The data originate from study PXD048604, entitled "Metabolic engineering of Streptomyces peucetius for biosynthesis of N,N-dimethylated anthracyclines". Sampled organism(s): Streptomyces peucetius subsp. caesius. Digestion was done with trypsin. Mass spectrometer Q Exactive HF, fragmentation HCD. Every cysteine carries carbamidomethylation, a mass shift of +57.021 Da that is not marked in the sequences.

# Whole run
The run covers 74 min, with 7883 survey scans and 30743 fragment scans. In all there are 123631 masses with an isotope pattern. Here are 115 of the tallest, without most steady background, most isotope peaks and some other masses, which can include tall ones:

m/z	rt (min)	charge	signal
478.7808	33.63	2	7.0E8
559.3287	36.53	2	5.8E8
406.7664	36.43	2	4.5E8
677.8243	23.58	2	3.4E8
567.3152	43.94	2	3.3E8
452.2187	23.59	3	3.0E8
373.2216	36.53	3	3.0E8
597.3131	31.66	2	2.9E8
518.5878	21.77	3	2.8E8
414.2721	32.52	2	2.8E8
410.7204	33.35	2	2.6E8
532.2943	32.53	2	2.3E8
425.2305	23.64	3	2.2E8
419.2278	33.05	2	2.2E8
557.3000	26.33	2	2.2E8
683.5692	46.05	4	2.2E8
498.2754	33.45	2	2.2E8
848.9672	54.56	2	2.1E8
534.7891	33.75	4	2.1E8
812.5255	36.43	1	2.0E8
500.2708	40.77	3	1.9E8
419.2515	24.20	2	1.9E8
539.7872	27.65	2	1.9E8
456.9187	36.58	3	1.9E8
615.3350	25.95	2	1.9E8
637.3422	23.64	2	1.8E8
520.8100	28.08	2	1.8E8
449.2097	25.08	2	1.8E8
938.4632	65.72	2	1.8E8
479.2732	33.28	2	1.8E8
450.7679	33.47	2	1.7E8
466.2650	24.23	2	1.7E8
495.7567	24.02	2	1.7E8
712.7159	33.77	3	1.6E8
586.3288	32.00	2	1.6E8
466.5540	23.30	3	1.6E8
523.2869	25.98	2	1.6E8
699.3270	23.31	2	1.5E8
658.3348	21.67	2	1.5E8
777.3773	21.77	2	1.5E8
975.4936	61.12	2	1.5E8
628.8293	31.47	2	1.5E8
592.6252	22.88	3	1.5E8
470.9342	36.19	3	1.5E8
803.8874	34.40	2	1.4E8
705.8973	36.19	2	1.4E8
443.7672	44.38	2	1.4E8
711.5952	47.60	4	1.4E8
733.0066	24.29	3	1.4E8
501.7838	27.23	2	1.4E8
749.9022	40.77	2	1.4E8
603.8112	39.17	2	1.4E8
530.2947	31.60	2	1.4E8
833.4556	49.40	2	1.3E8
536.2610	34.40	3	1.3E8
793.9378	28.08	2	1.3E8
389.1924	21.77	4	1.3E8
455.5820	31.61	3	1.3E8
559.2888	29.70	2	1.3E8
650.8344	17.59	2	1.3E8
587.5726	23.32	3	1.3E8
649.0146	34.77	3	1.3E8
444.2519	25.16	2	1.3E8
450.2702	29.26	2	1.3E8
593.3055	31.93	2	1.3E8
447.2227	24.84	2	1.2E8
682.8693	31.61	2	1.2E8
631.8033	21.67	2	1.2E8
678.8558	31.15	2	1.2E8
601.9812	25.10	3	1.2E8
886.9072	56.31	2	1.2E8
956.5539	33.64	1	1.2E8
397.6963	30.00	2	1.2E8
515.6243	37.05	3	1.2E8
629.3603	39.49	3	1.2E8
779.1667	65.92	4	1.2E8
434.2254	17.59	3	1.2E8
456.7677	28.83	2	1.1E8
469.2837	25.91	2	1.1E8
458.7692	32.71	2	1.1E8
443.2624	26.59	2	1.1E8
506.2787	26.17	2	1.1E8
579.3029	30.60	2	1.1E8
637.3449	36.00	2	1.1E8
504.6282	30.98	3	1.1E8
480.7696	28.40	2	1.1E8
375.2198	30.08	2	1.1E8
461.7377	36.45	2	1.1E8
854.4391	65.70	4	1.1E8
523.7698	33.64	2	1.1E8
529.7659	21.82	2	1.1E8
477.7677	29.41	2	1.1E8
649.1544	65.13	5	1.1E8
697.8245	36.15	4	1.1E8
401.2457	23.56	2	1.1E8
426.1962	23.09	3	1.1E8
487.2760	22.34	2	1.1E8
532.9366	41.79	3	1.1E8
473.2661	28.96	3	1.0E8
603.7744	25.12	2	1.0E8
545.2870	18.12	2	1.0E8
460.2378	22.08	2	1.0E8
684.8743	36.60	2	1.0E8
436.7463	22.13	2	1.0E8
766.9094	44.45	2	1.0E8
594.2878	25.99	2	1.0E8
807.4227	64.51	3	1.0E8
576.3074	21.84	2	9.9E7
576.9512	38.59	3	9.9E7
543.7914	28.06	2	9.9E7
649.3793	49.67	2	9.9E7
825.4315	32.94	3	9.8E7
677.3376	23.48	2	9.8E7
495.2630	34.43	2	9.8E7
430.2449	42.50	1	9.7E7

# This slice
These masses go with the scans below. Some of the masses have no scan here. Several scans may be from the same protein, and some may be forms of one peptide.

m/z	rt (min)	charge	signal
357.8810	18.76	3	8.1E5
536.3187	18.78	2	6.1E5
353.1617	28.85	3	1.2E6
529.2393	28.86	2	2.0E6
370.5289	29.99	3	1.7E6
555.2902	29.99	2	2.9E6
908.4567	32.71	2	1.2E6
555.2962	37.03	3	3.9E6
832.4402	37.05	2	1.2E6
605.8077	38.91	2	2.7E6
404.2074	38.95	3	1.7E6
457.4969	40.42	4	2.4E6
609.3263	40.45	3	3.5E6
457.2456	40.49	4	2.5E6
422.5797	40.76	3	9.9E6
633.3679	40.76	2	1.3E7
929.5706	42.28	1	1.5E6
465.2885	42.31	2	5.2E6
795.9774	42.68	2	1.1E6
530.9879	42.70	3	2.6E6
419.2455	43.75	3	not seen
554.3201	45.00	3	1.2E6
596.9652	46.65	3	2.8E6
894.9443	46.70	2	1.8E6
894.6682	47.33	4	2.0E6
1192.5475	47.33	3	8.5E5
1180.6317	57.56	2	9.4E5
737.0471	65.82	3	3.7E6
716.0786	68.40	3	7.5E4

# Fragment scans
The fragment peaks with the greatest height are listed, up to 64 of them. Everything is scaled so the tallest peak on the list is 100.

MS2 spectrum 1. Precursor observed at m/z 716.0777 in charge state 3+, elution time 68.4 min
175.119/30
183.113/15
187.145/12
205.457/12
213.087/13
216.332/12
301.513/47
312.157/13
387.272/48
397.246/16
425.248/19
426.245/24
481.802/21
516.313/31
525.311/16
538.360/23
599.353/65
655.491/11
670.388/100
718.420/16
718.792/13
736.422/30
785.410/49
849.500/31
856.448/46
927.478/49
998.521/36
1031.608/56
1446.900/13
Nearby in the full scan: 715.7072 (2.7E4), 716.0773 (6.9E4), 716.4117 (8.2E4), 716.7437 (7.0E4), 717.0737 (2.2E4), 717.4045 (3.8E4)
First choice: LPDVPLTLLSVAAADAPDVLR, high
Fragment assignments:
175.119	y1
213.087	internal PD
312.157	internal PDV
387.272	y3
538.360	internal PLTLL
599.353	y5
670.388	y6
718.420	b7-H2O
736.422	b7
785.410	y7
849.500	b8
856.448	y8
927.478	y9
998.521	y10
1031.608	b10-H2O

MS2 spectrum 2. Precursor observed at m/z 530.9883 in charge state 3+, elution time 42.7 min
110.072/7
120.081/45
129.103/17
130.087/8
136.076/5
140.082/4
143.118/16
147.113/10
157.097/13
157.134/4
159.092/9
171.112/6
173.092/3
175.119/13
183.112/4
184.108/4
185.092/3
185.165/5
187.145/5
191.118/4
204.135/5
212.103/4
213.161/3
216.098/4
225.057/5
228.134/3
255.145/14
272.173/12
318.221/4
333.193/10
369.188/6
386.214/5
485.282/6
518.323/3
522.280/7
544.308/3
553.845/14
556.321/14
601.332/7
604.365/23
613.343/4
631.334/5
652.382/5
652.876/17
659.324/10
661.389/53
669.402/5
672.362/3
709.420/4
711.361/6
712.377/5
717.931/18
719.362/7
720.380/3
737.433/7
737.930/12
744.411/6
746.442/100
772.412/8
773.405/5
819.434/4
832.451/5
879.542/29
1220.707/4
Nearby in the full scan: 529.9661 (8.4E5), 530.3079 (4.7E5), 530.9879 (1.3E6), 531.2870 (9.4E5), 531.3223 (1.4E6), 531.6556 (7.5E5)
First choice: VGLNTARPLLAVNPR, high
Fragment assignments:
129.103	a2
143.118	internal GL-CO
157.097	b2
171.112	internal GL
173.092	internal TA
175.119	y1
184.108	internal NP-CO
212.103	internal NP
216.098	internal NT
228.134	internal LN
255.145	y2-NH3
272.173	y2
369.188	y3-NH3
386.214	y3
485.282	y4
518.323	b10++
553.845	b11++
556.321	y5
604.365	y11++
652.382	y6-NH3
652.876	y12-NH3++
661.389	y12++
669.402	y6
709.420	y13-NH3++
717.931	y13++
737.433	y14-H2O++
737.930	y14-NH3++
746.442	y14++
879.542	y8

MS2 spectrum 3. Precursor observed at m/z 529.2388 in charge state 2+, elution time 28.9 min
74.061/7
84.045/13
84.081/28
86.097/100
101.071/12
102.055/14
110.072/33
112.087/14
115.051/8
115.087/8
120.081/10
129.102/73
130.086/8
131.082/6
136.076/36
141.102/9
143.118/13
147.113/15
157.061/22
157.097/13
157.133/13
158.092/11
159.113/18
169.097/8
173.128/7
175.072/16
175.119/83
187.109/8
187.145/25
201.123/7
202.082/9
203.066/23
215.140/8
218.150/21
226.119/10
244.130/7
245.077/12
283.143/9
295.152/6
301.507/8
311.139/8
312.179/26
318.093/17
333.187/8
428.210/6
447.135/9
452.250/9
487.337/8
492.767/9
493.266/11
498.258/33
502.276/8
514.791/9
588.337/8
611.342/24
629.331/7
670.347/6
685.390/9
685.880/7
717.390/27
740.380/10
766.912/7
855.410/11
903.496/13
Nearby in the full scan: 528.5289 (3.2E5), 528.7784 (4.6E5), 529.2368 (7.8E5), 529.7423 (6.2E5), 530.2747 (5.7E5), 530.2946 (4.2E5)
First choice: SDDELWHR, high
Fragment assignments:
84.045	imm(E-H2O)
86.097	imm(L/I)
102.055	imm(E)
110.072	imm(H)
112.087	imm(R-NH3)
158.092	y1-NH3
175.072	a2
175.119	y1
203.066	b2
295.152	y2-NH3
312.179	y2
318.093	b3
428.210	y6++
447.135	b4
498.258	y3
611.342	y4
740.380	y5
855.410	y6

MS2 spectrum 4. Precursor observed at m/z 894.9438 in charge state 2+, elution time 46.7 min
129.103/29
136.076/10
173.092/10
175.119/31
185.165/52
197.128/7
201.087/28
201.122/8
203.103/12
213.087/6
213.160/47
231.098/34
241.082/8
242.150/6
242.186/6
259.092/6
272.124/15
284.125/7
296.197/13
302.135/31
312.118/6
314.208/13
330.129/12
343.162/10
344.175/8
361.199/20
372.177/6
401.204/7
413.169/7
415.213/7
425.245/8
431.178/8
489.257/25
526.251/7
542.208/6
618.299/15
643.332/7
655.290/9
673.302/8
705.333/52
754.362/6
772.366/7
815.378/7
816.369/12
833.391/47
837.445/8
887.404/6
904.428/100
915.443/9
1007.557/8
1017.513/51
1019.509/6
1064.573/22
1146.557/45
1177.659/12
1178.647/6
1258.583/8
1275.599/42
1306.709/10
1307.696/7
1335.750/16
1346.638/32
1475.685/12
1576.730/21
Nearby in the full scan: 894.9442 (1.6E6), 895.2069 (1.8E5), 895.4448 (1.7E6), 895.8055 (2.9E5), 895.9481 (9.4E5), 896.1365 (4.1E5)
First choice: LVTEAEELAQSEQWR, high
Fragment assignments:
175.119	y1
185.165	a2
201.122	internal VT
203.103	internal TE-CO
213.087	internal TE-H2O
213.160	b2
231.098	internal TE
241.082	internal EE-H2O
259.092	internal EE
284.125	internal TEA-H2O
296.197	b3-H2O
302.135	internal TEA
312.118	internal EAE-H2O
314.208	b3
330.129	internal EAE
344.175	y2-NH3
361.199	y2
372.177	internal EEL
401.204	internal VTEA
431.178	internal TEAE
489.257	y3
618.299	y4
643.332	b6
705.333	y5
754.362	b7-H2O
772.366	b7
815.378	y6-H2O
816.369	y6-NH3
833.391	y6
887.404	y7-NH3
904.428	y7
1017.513	y8
1146.557	y9
1258.583	y10-NH3
1275.599	y10
1346.638	y11
1475.685	y12
1576.730	y13
Probably mixed in: AEAAVKAEHDEVKELGGLYVLGTER [z=3] - b2 201.087, b3 272.124, b4 343.162, y7 837.445, y9 1007.557, y10 1064.573, y11 1177.659, y12 1306.709

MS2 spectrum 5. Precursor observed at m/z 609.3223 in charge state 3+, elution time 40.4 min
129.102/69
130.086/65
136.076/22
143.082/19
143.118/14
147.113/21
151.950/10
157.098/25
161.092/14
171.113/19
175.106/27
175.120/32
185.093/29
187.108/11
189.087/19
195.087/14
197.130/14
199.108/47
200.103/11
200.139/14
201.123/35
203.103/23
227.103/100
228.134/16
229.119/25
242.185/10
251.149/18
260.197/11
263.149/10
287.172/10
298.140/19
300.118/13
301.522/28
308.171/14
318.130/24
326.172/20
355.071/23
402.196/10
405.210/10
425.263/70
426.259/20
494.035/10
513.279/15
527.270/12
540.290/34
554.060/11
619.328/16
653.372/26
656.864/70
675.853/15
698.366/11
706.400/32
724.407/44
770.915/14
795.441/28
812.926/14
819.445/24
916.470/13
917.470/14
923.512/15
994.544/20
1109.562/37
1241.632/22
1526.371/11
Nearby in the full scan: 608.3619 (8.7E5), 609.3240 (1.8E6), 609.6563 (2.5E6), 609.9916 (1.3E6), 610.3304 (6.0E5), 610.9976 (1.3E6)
First choice: TTDLSAKDAQAAIDHLR, high
Fragment assignments:
175.106	a2
175.120	y1
185.093	b2-H2O
203.103	b2
287.172	internal SAK
300.118	b3-H2O
318.130	b3
402.196	internal SAKD
425.263	y3
540.290	y4
619.328	y11++
653.372	y5
698.366	y13++
706.400	y6-H2O
724.407	y6
795.441	y7
923.512	y8
994.544	y9
1109.562	y10

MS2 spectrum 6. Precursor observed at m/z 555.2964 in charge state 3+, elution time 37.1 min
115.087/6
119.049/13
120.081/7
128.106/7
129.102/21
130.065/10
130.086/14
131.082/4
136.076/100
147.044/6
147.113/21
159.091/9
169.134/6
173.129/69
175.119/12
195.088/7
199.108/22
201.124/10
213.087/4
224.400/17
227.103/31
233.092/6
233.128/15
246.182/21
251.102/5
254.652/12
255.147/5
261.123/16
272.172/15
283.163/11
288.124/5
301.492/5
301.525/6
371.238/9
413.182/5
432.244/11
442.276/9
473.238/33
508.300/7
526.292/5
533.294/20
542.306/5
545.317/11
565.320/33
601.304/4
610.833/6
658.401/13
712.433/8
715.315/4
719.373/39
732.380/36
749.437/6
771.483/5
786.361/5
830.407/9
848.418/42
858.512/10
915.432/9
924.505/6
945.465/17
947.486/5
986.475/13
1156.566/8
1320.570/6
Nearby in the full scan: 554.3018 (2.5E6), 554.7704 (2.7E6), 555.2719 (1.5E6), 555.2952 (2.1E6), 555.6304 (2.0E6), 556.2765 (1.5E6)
First choice: SINERWEAIGHVPR, low / SLNERWEAIGHVPR, low
The I/L forms fit the peaks equally well.
Fragment assignments (best match):
159.091	imm(W)
173.129	a2
175.119	y1
201.124	b2
254.652	y4++
255.147	y2-NH3
272.172	y2
283.163	y5++
371.238	y3
508.300	y4
565.320	y5
610.833	y10++
732.380	y12++
749.437	y7
915.432	b7
986.475	b8
1156.566	b10

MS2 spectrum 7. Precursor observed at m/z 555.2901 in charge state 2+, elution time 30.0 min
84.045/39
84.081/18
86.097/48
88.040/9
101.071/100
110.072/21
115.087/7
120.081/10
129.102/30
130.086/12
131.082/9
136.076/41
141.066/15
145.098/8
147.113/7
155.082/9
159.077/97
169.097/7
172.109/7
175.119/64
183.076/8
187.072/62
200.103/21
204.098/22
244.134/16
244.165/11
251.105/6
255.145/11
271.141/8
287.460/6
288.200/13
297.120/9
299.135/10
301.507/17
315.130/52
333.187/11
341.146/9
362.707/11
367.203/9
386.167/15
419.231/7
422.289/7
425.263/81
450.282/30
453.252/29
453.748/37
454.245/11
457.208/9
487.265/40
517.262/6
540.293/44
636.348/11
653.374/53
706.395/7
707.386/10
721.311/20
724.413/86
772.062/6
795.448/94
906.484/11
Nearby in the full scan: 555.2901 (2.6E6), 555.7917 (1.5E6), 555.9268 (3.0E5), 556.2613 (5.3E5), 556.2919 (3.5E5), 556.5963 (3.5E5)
Compared with scan 5, the neutral mass is about 716.38 Da lighter. Recurring here: scan 5's y1, y3, y4, y5, y6 and y7.
First choice: DAQAAIDHLR, high
Fragment assignments:
84.045	imm(Q-NH3)
86.097	imm(L/I)
88.040	a1
101.071	imm(Q)
110.072	imm(H)
159.077	a2
172.109	internal AQ-CO
175.119	y1
187.072	b2
200.103	internal AQ
271.141	internal AQA
288.200	y2
297.120	b3-H2O
315.130	b3
362.707	y6++
386.167	b4
425.263	y3
453.252	y8-H2O++
453.748	y8-NH3++
457.208	b5
540.293	y4
636.348	y5-NH3
653.374	y5
706.395	y6-H2O
707.386	y6-NH3
724.413	y6
795.448	y7
906.484	y8-NH3

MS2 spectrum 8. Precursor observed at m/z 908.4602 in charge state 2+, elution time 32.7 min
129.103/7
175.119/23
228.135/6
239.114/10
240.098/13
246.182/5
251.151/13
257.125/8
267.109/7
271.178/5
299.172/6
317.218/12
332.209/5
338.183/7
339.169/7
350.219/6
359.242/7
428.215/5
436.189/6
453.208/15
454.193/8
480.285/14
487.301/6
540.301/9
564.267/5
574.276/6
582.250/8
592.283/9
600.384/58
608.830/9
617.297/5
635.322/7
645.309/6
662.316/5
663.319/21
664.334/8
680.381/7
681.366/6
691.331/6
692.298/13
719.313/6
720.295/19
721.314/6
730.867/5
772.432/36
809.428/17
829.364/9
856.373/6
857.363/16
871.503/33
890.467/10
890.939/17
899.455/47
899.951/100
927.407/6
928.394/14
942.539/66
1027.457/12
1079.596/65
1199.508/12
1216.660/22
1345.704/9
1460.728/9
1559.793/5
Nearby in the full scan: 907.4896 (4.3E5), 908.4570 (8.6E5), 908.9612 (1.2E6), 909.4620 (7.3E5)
First choice: QQVDEHHAVGDLQALR, high
Fragment assignments:
175.119	y1
228.135	internal QV
239.114	b2-H2O
240.098	b2-NH3
257.125	b2
267.109	internal EH
271.178	y2-NH3
338.183	b3-H2O
339.169	b3-NH3
359.242	y3
428.215	internal DLQA
453.208	b4-H2O
454.193	b4-NH3
487.301	y4
540.301	y10++
582.250	b5-H2O
600.384	y5
608.830	y11++
719.313	b6-H2O
720.295	b6-NH3
730.867	y13++
772.432	y7
856.373	b7-H2O
857.363	b7-NH3
871.503	y8
899.455	prec-H2O++
899.951	prec-NH3++
927.407	b8-H2O
928.394	b8-NH3
942.539	y9
1027.457	b9-NH3
1079.596	y10
1199.508	b11-NH3
1216.660	y11
1345.704	y12
1460.728	y13
1559.793	y14

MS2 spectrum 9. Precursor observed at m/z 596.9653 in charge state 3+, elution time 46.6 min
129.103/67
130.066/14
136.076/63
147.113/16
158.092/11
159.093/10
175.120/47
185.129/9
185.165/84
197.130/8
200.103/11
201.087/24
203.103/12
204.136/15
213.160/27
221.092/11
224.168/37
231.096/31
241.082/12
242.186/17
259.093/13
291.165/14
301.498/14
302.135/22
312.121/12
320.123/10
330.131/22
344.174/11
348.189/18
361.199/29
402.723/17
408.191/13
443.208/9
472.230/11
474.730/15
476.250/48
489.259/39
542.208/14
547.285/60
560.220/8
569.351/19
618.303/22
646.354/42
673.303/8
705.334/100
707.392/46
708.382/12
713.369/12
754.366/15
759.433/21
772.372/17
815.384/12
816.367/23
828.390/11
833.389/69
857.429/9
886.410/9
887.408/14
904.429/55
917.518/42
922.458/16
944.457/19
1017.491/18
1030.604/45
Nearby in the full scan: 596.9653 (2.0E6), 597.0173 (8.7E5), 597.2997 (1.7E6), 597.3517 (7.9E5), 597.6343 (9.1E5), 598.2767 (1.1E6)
Same neutral mass as scan 4, in a different charge state and at about the same time. The peaks in common include scan 4's b7, y1, y2, y3, y4, y5, y6 and y7.
First choice: LVTEAEELAQSEQWR, high
Fragment assignments:
158.092	y1-NH3
159.093	imm(W)
175.120	y1
185.129	internal LA
185.165	a2
200.103	internal AQ
201.087	internal EA
203.103	internal TE-CO
213.160	b2
231.096	internal TE
241.082	internal EE-H2O
259.093	internal EE
302.135	internal TEA
312.121	internal EAE-H2O
330.131	internal EAE
344.174	y2-NH3
361.199	y2
408.191	y6-H2O++
472.230	y3-NH3
489.259	y3
618.303	y4
705.334	y5
754.366	b7-H2O
772.372	b7
815.384	y6-H2O
816.367	y6-NH3
833.389	y6
886.410	y7-H2O
887.408	y7-NH3
904.429	y7

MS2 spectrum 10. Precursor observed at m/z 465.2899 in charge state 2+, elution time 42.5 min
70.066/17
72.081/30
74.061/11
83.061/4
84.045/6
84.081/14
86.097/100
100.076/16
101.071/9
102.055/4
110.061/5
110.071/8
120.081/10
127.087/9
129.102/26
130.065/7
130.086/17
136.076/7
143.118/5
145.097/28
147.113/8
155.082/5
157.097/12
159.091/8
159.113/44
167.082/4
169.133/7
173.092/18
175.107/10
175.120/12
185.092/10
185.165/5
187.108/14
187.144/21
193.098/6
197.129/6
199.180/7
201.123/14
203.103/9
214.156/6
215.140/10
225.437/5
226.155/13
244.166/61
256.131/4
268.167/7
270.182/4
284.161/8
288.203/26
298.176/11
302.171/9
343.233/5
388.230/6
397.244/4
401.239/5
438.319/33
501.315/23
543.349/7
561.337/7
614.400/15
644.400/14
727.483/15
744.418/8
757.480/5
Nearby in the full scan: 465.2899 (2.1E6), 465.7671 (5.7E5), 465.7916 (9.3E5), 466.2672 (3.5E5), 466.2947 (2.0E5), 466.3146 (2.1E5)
First choice: ATLTSLVPK, high
Fragment assignments:
70.066	imm(P)
72.081	imm(V)
74.061	imm(T)
84.081	imm(K-NH3)
86.097	imm(L/I)
129.102	y1-H2O
130.086	y1-NH3
145.097	a2
147.113	y1
155.082	b2-H2O
173.092	b2
226.155	y2-H2O
244.166	y2
268.167	b3-H2O
284.161	internal LTS-H2O
302.171	internal LTS
343.233	y3
397.244	internal SLVP
401.239	internal TSLV
543.349	y5
644.400	y6
757.480	y7

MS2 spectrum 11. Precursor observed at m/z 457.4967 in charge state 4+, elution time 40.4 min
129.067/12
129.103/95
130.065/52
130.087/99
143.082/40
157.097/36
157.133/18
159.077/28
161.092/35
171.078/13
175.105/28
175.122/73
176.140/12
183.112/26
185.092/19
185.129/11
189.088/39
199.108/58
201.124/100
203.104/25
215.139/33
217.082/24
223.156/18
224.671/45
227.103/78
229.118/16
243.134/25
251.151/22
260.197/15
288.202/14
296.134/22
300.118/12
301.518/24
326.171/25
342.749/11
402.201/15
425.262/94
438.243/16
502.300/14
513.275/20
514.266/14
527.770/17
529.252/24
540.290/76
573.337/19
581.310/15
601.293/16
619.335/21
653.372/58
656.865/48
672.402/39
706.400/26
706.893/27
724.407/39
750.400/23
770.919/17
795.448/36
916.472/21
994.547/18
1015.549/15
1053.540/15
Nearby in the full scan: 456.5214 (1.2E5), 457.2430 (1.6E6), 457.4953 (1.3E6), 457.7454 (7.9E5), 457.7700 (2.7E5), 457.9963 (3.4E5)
First choice: TTDLSAKDAQAAIDHLR via the M+1 peak, fairly high
Fragment assignments:
175.105	a2
175.122	y1
185.092	b2-H2O
203.104	b2
288.202	y2
300.118	b3-H2O
402.201	internal SAKD
425.262	y3
540.290	y4
619.335	y11++
653.372	y5
706.400	y6-H2O
724.407	y6
795.448	y7
994.547	y9

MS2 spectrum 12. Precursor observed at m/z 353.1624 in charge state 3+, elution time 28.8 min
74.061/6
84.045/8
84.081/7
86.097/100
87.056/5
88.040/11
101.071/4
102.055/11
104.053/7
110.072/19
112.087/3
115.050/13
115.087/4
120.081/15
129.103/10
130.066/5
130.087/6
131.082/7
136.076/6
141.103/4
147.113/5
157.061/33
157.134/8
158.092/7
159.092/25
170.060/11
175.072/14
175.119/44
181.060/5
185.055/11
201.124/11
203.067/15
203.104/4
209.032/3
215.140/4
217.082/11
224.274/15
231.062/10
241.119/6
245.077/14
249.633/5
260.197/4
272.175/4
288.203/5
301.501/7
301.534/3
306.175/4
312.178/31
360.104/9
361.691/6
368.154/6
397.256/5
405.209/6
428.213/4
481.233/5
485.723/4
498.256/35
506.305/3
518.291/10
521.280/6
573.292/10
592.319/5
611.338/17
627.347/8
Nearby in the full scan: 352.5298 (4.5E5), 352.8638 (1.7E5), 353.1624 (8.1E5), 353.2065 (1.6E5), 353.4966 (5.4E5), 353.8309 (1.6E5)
Same neutral mass as scan 3, at another charge and at about the same time. Shared peaks include that scan's b2, y1, y2, y3, y4 and y6++.
First choice: SDDELWHR, high
Fragment assignments:
84.045	imm(E-H2O)
86.097	imm(L/I)
88.040	imm(D)
102.055	imm(E)
110.072	imm(H)
112.087	imm(R-NH3)
158.092	y1-NH3
159.092	imm(W)
175.072	a2
175.119	y1
185.055	b2-H2O
203.067	b2
217.082	internal DE-CO
231.062	internal DD
241.119	y3-NH3++
245.077	internal DE
249.633	y3++
306.175	y4++
312.178	y2
360.104	internal DDE
361.691	y5-H2O++
428.213	y6++
481.233	y3-NH3
485.723	y7++
498.256	y3
611.338	y4

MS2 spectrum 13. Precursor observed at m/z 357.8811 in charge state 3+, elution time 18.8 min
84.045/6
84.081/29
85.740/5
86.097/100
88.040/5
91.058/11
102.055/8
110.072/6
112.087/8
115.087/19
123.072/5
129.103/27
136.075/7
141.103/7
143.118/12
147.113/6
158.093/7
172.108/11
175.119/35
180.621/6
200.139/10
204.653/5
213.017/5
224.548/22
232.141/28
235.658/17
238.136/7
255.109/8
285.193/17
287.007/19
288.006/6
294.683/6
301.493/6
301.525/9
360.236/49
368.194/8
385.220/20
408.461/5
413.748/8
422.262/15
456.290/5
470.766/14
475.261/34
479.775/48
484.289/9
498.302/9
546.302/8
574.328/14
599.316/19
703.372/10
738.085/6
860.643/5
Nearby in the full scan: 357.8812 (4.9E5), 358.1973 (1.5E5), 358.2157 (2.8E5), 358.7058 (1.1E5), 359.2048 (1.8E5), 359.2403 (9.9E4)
First choice: LDRLVDKGR, high
Fragment assignments:
84.081	imm(K-NH3)
86.097	imm(L/I)
88.040	imm(D)
112.087	imm(R-NH3)
158.093	y1-NH3
172.108	y3-NH3++
175.119	y1
180.621	y3++
232.141	y2
238.136	y4++
360.236	y3
368.194	b3-NH3
385.220	b3
413.748	y7-NH3++
422.262	y7++
470.766	y8-H2O++
475.261	y4
479.775	y8++
484.289	internal DRLV
498.302	b4
574.328	y5

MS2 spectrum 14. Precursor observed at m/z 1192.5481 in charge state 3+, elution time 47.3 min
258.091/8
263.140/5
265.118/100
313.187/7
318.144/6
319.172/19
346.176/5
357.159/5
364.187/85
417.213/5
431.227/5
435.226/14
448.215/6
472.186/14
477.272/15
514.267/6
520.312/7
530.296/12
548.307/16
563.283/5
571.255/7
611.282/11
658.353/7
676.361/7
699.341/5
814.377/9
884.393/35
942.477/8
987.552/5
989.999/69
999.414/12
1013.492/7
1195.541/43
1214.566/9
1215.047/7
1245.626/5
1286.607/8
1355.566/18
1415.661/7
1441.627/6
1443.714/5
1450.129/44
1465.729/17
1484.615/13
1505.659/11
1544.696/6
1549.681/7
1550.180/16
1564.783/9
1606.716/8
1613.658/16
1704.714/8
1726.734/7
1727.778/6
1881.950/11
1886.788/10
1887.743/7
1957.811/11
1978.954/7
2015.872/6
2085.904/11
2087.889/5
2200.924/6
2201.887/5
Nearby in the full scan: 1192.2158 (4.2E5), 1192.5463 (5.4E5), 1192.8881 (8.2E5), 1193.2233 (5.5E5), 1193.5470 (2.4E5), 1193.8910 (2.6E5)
First choice: TYVIAEPCVDVKDKACIEECPVDCIYEGSR, high
Fragment assignments:
258.091	internal PC
263.140	internal YV
265.118	b2
319.172	y3
346.176	b3-H2O
357.159	internal PCV
364.187	b3
448.215	y4
472.186	internal PCVD
477.272	b4
520.312	a5
530.296	b5-H2O
548.307	b5
571.255	internal PCVDV
611.282	y5
884.393	y7
999.414	y8
1195.541	y10
1355.566	y11
1441.627	y24-NH3++
1450.129	y24++
1484.615	y12
1505.659	y25-H2O++
1550.180	y26++
1606.716	y27++
1613.658	y13
1726.734	y14
1886.788	y15
1957.811	y16
2085.904	y17
2200.924	y18

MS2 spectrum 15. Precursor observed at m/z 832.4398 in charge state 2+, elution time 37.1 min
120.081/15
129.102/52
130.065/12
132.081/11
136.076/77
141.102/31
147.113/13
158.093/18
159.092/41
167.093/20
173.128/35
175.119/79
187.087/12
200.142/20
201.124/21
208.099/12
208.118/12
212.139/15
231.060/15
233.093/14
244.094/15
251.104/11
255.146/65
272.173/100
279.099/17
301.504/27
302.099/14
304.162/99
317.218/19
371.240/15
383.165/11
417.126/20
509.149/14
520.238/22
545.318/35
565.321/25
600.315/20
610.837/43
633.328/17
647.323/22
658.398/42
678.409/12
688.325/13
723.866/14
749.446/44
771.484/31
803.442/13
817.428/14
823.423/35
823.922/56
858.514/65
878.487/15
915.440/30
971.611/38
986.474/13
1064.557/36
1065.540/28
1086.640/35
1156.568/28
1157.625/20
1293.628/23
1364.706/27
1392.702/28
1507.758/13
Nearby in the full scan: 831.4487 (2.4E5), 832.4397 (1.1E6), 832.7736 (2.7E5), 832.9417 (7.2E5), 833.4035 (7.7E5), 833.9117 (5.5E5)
First choice: SINERWEAIGHVPR, low / SLNERWEAIGHVPR, low
The I/L forms fit the peaks equally well.
Fragment assignments (best match):
158.093	y1-NH3
159.092	imm(W)
173.128	a2
175.119	y1
201.124	b2
244.094	internal NE
255.146	y2-NH3
272.173	y2
371.240	y3
565.321	y5
600.315	b5
610.837	y10++
647.323	b11++
678.409	y6
723.866	y12-NH3++
749.446	y7
823.423	prec-H2O++
823.922	prec-NH3++
878.487	y8
915.440	b7
986.474	b8
1064.557	y9
1156.568	b10
1293.628	b11
1364.706	a12
1392.702	b12

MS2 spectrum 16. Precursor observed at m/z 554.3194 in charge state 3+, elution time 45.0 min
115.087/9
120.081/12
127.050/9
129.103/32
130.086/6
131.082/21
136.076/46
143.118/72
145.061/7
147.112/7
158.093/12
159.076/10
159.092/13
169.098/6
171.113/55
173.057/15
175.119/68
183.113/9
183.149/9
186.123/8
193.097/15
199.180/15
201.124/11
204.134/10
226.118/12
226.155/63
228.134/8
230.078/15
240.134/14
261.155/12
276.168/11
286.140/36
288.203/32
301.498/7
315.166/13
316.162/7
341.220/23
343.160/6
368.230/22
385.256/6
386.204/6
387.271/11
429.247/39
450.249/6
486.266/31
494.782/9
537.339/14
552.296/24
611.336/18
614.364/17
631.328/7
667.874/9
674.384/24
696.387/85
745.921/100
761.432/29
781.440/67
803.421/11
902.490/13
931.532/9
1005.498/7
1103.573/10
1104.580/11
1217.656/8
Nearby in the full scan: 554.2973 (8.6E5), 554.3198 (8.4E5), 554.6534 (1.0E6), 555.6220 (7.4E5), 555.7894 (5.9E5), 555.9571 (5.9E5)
First choice: VAVGLYRVEGTELVR, high
Fragment assignments:
131.082	internal GT-CO
136.076	imm(Y)
143.118	a2
158.093	y1-NH3
159.076	internal GT
171.113	b2
175.119	y1
228.134	internal AVG
286.140	internal VEG
341.220	internal AVGL
387.271	y3
611.336	y10++
667.874	y11++
674.384	y6
696.387	y12++
745.921	y13++
781.440	y14++
803.421	y7
902.490	y8

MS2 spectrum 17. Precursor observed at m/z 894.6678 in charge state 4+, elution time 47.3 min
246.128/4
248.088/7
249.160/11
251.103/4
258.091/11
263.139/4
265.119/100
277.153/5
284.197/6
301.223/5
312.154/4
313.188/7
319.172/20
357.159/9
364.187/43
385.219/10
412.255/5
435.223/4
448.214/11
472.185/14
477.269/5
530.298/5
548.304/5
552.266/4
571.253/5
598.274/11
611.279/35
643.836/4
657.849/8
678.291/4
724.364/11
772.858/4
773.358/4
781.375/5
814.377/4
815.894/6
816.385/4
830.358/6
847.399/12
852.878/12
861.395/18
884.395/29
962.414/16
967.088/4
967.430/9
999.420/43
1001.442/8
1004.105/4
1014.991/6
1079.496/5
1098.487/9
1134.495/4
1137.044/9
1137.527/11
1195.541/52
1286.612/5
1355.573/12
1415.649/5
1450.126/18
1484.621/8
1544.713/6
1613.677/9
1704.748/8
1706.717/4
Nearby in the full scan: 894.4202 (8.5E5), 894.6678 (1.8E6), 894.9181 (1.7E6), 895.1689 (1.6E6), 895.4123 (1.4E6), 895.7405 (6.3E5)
First choice: TYVIAQPCVDVKDKACIEECPVDCIYEGSR via the M+1 peak, medium / TYVIAEPCVDVKDKACIEECPVDCIYEGSR, very low
Different peptides fit this precursor.
Fragment assignments (best match):
249.160	internal IY-CO
258.091	internal PC
263.139	internal YV
265.119	b2
277.153	internal IY
284.197	internal VIA
312.154	internal PVD
313.188	internal IAQ
319.172	y3
357.159	internal PCV
364.187	b3
412.255	internal VIAQ
448.214	y4
472.185	internal PCVD
477.269	b4
530.298	b5-H2O
548.304	b5
571.253	internal PCVDV
598.274	y10++
611.279	y5
678.291	y11++
724.364	y6
884.395	y7
967.088	y24+++
967.430	y24+++ isotope
999.420	y8
1098.487	y9
1195.541	y10
1355.573	y11
1450.126	y24++
1484.621	y12

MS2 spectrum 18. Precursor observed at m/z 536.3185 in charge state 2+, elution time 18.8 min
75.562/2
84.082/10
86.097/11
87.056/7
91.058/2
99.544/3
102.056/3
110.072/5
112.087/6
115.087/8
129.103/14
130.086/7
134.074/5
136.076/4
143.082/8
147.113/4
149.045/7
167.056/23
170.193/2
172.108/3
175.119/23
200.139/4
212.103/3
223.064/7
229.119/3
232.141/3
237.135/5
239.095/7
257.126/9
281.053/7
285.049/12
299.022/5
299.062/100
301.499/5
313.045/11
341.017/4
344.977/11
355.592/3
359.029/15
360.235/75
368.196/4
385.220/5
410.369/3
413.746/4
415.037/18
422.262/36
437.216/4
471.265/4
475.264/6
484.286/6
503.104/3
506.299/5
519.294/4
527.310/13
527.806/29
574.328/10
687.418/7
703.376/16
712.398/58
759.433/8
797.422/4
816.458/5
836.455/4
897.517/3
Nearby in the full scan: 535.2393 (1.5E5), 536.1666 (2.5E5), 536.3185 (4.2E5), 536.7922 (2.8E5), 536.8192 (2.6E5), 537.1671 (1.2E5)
Same neutral mass as scan 13, at another charge and at about the same time. Shared peaks include that scan's b3, y1, y2, y3, y4, y5 and y7++.
First choice: LDRLVDKGR, high
Fragment assignments:
84.082	imm(K-NH3)
86.097	imm(L/I)
112.087	imm(R-NH3)
175.119	y1
229.119	b2
232.141	y2
360.235	y3
368.196	b3-NH3
385.220	b3
413.746	y7-NH3++
422.262	y7++
471.265	y8-NH3++
475.264	y4
484.286	internal DRLV
527.310	prec-H2O++
527.806	prec-NH3++
574.328	y5
687.418	y6
712.398	b6
897.517	b8

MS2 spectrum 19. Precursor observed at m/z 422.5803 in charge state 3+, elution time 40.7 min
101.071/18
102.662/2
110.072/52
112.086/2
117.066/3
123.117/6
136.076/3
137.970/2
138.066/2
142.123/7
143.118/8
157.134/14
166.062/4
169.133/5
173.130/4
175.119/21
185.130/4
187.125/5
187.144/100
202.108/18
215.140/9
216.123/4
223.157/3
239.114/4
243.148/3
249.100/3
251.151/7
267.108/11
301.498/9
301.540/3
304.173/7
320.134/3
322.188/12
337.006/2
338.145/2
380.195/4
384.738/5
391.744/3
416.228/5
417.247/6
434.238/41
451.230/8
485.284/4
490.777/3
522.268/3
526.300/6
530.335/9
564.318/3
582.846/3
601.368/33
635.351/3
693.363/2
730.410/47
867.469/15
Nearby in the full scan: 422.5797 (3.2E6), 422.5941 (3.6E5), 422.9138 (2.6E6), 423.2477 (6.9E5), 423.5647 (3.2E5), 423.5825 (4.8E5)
First choice: TLALHEALLER, high
Fragment assignments:
110.072	imm(H)
112.086	imm(R-NH3)
157.134	internal LA-CO
175.119	y1
185.130	internal LA
187.144	a2
215.140	b2
223.157	internal LH-CO
239.114	internal HE-CO
249.100	internal HE-H2O
251.151	internal LH
267.108	internal HE
320.134	internal HEA-H2O
322.188	internal ALH
338.145	internal HEA
380.195	internal LHE
417.247	y3
434.238	y7++
451.230	internal ALHE
490.777	y8++
526.300	y9++
530.335	y4
582.846	y10++
601.368	y5
730.410	y6
867.469	y7

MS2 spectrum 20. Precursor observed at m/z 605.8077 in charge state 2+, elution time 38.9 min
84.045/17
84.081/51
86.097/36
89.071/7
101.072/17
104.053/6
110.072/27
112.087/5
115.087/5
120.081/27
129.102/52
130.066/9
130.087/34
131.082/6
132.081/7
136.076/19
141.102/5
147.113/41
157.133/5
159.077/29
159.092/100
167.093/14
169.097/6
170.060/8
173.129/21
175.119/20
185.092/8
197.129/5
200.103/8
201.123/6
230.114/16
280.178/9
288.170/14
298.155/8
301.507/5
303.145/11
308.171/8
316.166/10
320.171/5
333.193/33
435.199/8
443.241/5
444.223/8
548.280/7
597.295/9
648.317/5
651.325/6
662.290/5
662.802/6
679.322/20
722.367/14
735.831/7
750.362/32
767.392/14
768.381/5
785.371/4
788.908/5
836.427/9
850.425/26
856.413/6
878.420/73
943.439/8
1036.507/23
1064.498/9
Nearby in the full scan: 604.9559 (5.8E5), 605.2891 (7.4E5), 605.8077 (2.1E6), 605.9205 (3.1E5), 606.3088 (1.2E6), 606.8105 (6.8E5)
First choice: YRDLMAQWK, high
Fragment assignments:
84.045	imm(Q-NH3)
84.081	imm(K-NH3)
86.097	imm(L/I)
101.072	imm(Q)
104.053	imm(M)
112.087	imm(R-NH3)
129.102	y1-H2O
130.087	y1-NH3
136.076	imm(Y)
147.113	y1
159.092	imm(W)
200.103	internal AQ
303.145	b2-NH3
316.166	y2-NH3
320.171	b2
333.193	y2
435.199	b3
443.241	y3-H2O
444.223	y3-NH3
548.280	b4
597.295	prec-NH3++
651.325	a5
662.290	b5-NH3
679.322	b5
722.367	a6
750.362	b6
850.425	a7
878.420	b7
1036.507	a8
1064.498	b8
Probably mixed in: TGAIFGGEHSAHYYFR [z=3] - b2 159.077, y1 175.119, b3 230.114, y4 648.317, y5 785.371, y6 856.413, y7 943.439

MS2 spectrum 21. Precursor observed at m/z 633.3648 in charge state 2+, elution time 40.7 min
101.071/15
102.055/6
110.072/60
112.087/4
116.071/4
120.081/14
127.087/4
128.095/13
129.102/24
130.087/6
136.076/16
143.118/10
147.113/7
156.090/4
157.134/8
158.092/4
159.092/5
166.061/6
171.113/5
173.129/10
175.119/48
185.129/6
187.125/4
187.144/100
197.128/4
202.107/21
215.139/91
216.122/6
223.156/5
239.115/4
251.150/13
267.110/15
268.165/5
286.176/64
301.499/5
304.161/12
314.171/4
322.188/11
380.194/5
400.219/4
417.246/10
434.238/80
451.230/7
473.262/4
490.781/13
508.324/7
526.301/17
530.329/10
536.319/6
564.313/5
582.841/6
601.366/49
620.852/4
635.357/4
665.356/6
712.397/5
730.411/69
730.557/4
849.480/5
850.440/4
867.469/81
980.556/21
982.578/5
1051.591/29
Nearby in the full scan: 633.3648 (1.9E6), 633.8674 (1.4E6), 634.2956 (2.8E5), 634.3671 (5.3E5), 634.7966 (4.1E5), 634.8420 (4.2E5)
Same neutral mass as scan 19, at another charge and at about the same time. The peaks in common include scan 19's y4, y5, y6, y7, y7++, y8++, y9++ and y10++.
First choice: TLALHEALLER, high
Fragment assignments:
102.055	imm(E)
110.072	imm(H)
112.087	imm(R-NH3)
157.134	internal LA-CO
158.092	y1-NH3
175.119	y1
185.129	internal LA
187.144	a2
197.128	b2-H2O
215.139	b2
223.156	internal LH-CO
239.115	internal HE-CO
251.150	internal LH
267.110	internal HE
268.165	b3-H2O
286.176	b3
304.161	y2
314.171	internal EAL
322.188	internal ALH
380.194	internal LHE
400.219	y3-NH3
417.246	y3
434.238	y7++
451.230	internal ALHE
490.781	y8++
508.324	a5
526.301	y9++
530.329	y4
536.319	b5
582.841	y10++
601.366	y5
665.356	b6
712.397	y6-H2O
730.411	y6
849.480	b8
850.440	y7-NH3
867.469	y7
980.556	y8
1051.591	y9

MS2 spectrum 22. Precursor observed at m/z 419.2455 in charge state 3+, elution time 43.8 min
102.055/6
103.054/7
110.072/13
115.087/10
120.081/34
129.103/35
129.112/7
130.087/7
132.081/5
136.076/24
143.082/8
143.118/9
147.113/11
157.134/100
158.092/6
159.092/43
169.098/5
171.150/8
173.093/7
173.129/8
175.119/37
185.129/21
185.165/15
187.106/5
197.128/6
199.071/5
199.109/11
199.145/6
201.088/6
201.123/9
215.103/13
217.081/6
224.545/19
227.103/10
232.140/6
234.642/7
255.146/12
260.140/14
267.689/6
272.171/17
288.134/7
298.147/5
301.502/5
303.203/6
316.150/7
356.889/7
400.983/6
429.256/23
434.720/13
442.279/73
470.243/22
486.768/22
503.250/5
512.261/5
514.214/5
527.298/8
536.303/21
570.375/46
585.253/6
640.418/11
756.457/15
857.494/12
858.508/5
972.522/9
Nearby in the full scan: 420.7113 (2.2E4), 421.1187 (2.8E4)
First choice: ALVDTWKGLPR, high
Fragment assignments:
129.112	imm(R)
157.134	a2
158.092	y1-NH3
159.092	imm(W)
175.119	y1
185.129	b2
187.106	internal VD-CO
199.071	internal DT-H2O
215.103	internal VD
217.081	internal DT
255.146	y2-NH3
260.140	internal TW-CO
272.171	y2
288.134	internal TW
316.150	internal VDT
429.256	y7++
442.279	y4
486.768	y8++
527.298	y9-H2O++
536.303	y9++
570.375	y5
756.457	y6
857.494	y7
972.522	y8

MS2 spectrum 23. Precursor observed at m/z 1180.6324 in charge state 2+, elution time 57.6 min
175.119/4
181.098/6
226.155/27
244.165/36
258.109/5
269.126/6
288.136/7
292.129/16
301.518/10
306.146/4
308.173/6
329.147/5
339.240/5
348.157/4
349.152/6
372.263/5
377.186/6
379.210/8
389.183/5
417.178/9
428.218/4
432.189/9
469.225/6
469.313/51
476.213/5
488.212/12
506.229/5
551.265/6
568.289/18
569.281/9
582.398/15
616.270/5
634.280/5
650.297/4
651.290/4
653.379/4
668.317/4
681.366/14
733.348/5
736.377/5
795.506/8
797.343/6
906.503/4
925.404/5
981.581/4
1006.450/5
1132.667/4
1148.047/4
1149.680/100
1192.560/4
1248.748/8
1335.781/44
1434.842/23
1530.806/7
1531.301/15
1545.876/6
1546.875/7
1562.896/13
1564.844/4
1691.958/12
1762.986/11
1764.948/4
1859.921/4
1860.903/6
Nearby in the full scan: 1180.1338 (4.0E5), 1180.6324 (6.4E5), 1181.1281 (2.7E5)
First choice: YQGTFAEQVSVPAWNVLPKPK via the M+1 peak, high
Fragment assignments:
226.155	y2-H2O
244.165	y2
258.109	internal EQ
288.136	internal GTF-H2O
292.129	b2
306.146	internal GTF
329.147	internal AEQ
339.240	internal LPK
348.157	internal FAE
349.152	b3
372.263	y3
428.218	internal AEQV
432.189	b4-H2O
469.313	y4
476.213	internal FAEQ
568.289	internal PAWNV
582.398	y5
650.297	b6-H2O
651.290	b6-NH3
668.317	b6
795.506	y7
797.343	b7
925.404	b8
981.581	y8
1006.450	b9-H2O
1132.667	y10-NH3
1149.680	y10
1192.560	b11-H2O
1248.748	y11
1335.781	y12
1434.842	y13
1545.876	y14-NH3
1546.875	y14-NH3 isotope
1562.896	y14
1691.958	y15
1762.986	y16

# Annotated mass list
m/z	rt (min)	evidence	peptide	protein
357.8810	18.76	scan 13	LDRLVDKGR	-
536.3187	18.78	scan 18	LDRLVDKGR	-
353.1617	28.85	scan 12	SDDELWHR	DUF349 domain-containing protein (A0ABY6I2P8)
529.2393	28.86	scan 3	SDDELWHR	DUF349 domain-containing protein (A0ABY6I2P8)
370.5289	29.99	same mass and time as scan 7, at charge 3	DAQAAIDHLR	DUF349 domain-containing protein (A0ABY6I2P8)
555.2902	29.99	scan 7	DAQAAIDHLR	DUF349 domain-containing protein (A0ABY6I2P8)
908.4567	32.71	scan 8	QQVDEHHAVGDLQALR	DUF349 domain-containing protein (A0ABY6I2P8)
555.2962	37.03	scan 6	SINERWEAIGHVPR (I or L uncertain)	DUF349 domain-containing protein (A0ABY6I2P8)
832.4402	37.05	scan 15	SINERWEAIGHVPR (I or L uncertain)	DUF349 domain-containing protein (A0ABY6I2P8)
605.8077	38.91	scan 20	YRDLMAQWK	DUF349 domain-containing protein (A0ABY6I2P8)
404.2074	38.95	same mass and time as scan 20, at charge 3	YRDLMAQWK	DUF349 domain-containing protein (A0ABY6I2P8)
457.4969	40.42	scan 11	TTDLSAKDAQAAIDHLR via the M+1 peak	DUF349 domain-containing protein (A0ABY6I2P8)
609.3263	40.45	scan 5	TTDLSAKDAQAAIDHLR	DUF349 domain-containing protein (A0ABY6I2P8)
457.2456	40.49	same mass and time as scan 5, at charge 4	TTDLSAKDAQAAIDHLR	DUF349 domain-containing protein (A0ABY6I2P8)
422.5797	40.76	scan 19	TLALHEALLER	-
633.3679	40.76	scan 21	TLALHEALLER	-
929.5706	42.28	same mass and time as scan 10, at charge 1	ATLTSLVPK	-
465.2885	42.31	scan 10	ATLTSLVPK	-
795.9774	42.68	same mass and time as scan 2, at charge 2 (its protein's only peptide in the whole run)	VGLNTARPLLAVNPR	aroK (rests on one peptide)
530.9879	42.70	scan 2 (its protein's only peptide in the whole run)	VGLNTARPLLAVNPR	aroK (rests on one peptide)
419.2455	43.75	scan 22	ALVDTWKGLPR	DUF349 domain-containing protein (A0ABY6I2P8)
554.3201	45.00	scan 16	VAVGLYRVEGTELVR	-
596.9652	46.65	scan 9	LVTEAEELAQSEQWR	DUF349 domain-containing protein (A0ABY6I2P8)
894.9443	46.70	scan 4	LVTEAEELAQSEQWR	DUF349 domain-containing protein (A0ABY6I2P8)
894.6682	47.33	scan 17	TYVIAQPCVDVKDKACIEECPVDCIYEGSR via the M+1 peak (uncertain)	-
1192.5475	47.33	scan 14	TYVIAEPCVDVKDKACIEECPVDCIYEGSR	-
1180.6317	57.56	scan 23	YQGTFAEQVSVPAWNVLPKPK via the M+1 peak	-
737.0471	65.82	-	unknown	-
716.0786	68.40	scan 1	LPDVPLTLLSVAAADAPDVLR	-

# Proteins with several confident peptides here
- Scans 3, 4, 5, 6, 7, 8, 9, 11, 12, 15, 20 and 22: 8 peptides of DUF349 domain-containing protein (OGH68_06205, A0ABY6I2P8). These scans cover residues 61-93, 128-142, 150-160, 165-172, 225-233 and 304-317 of its 409 residues.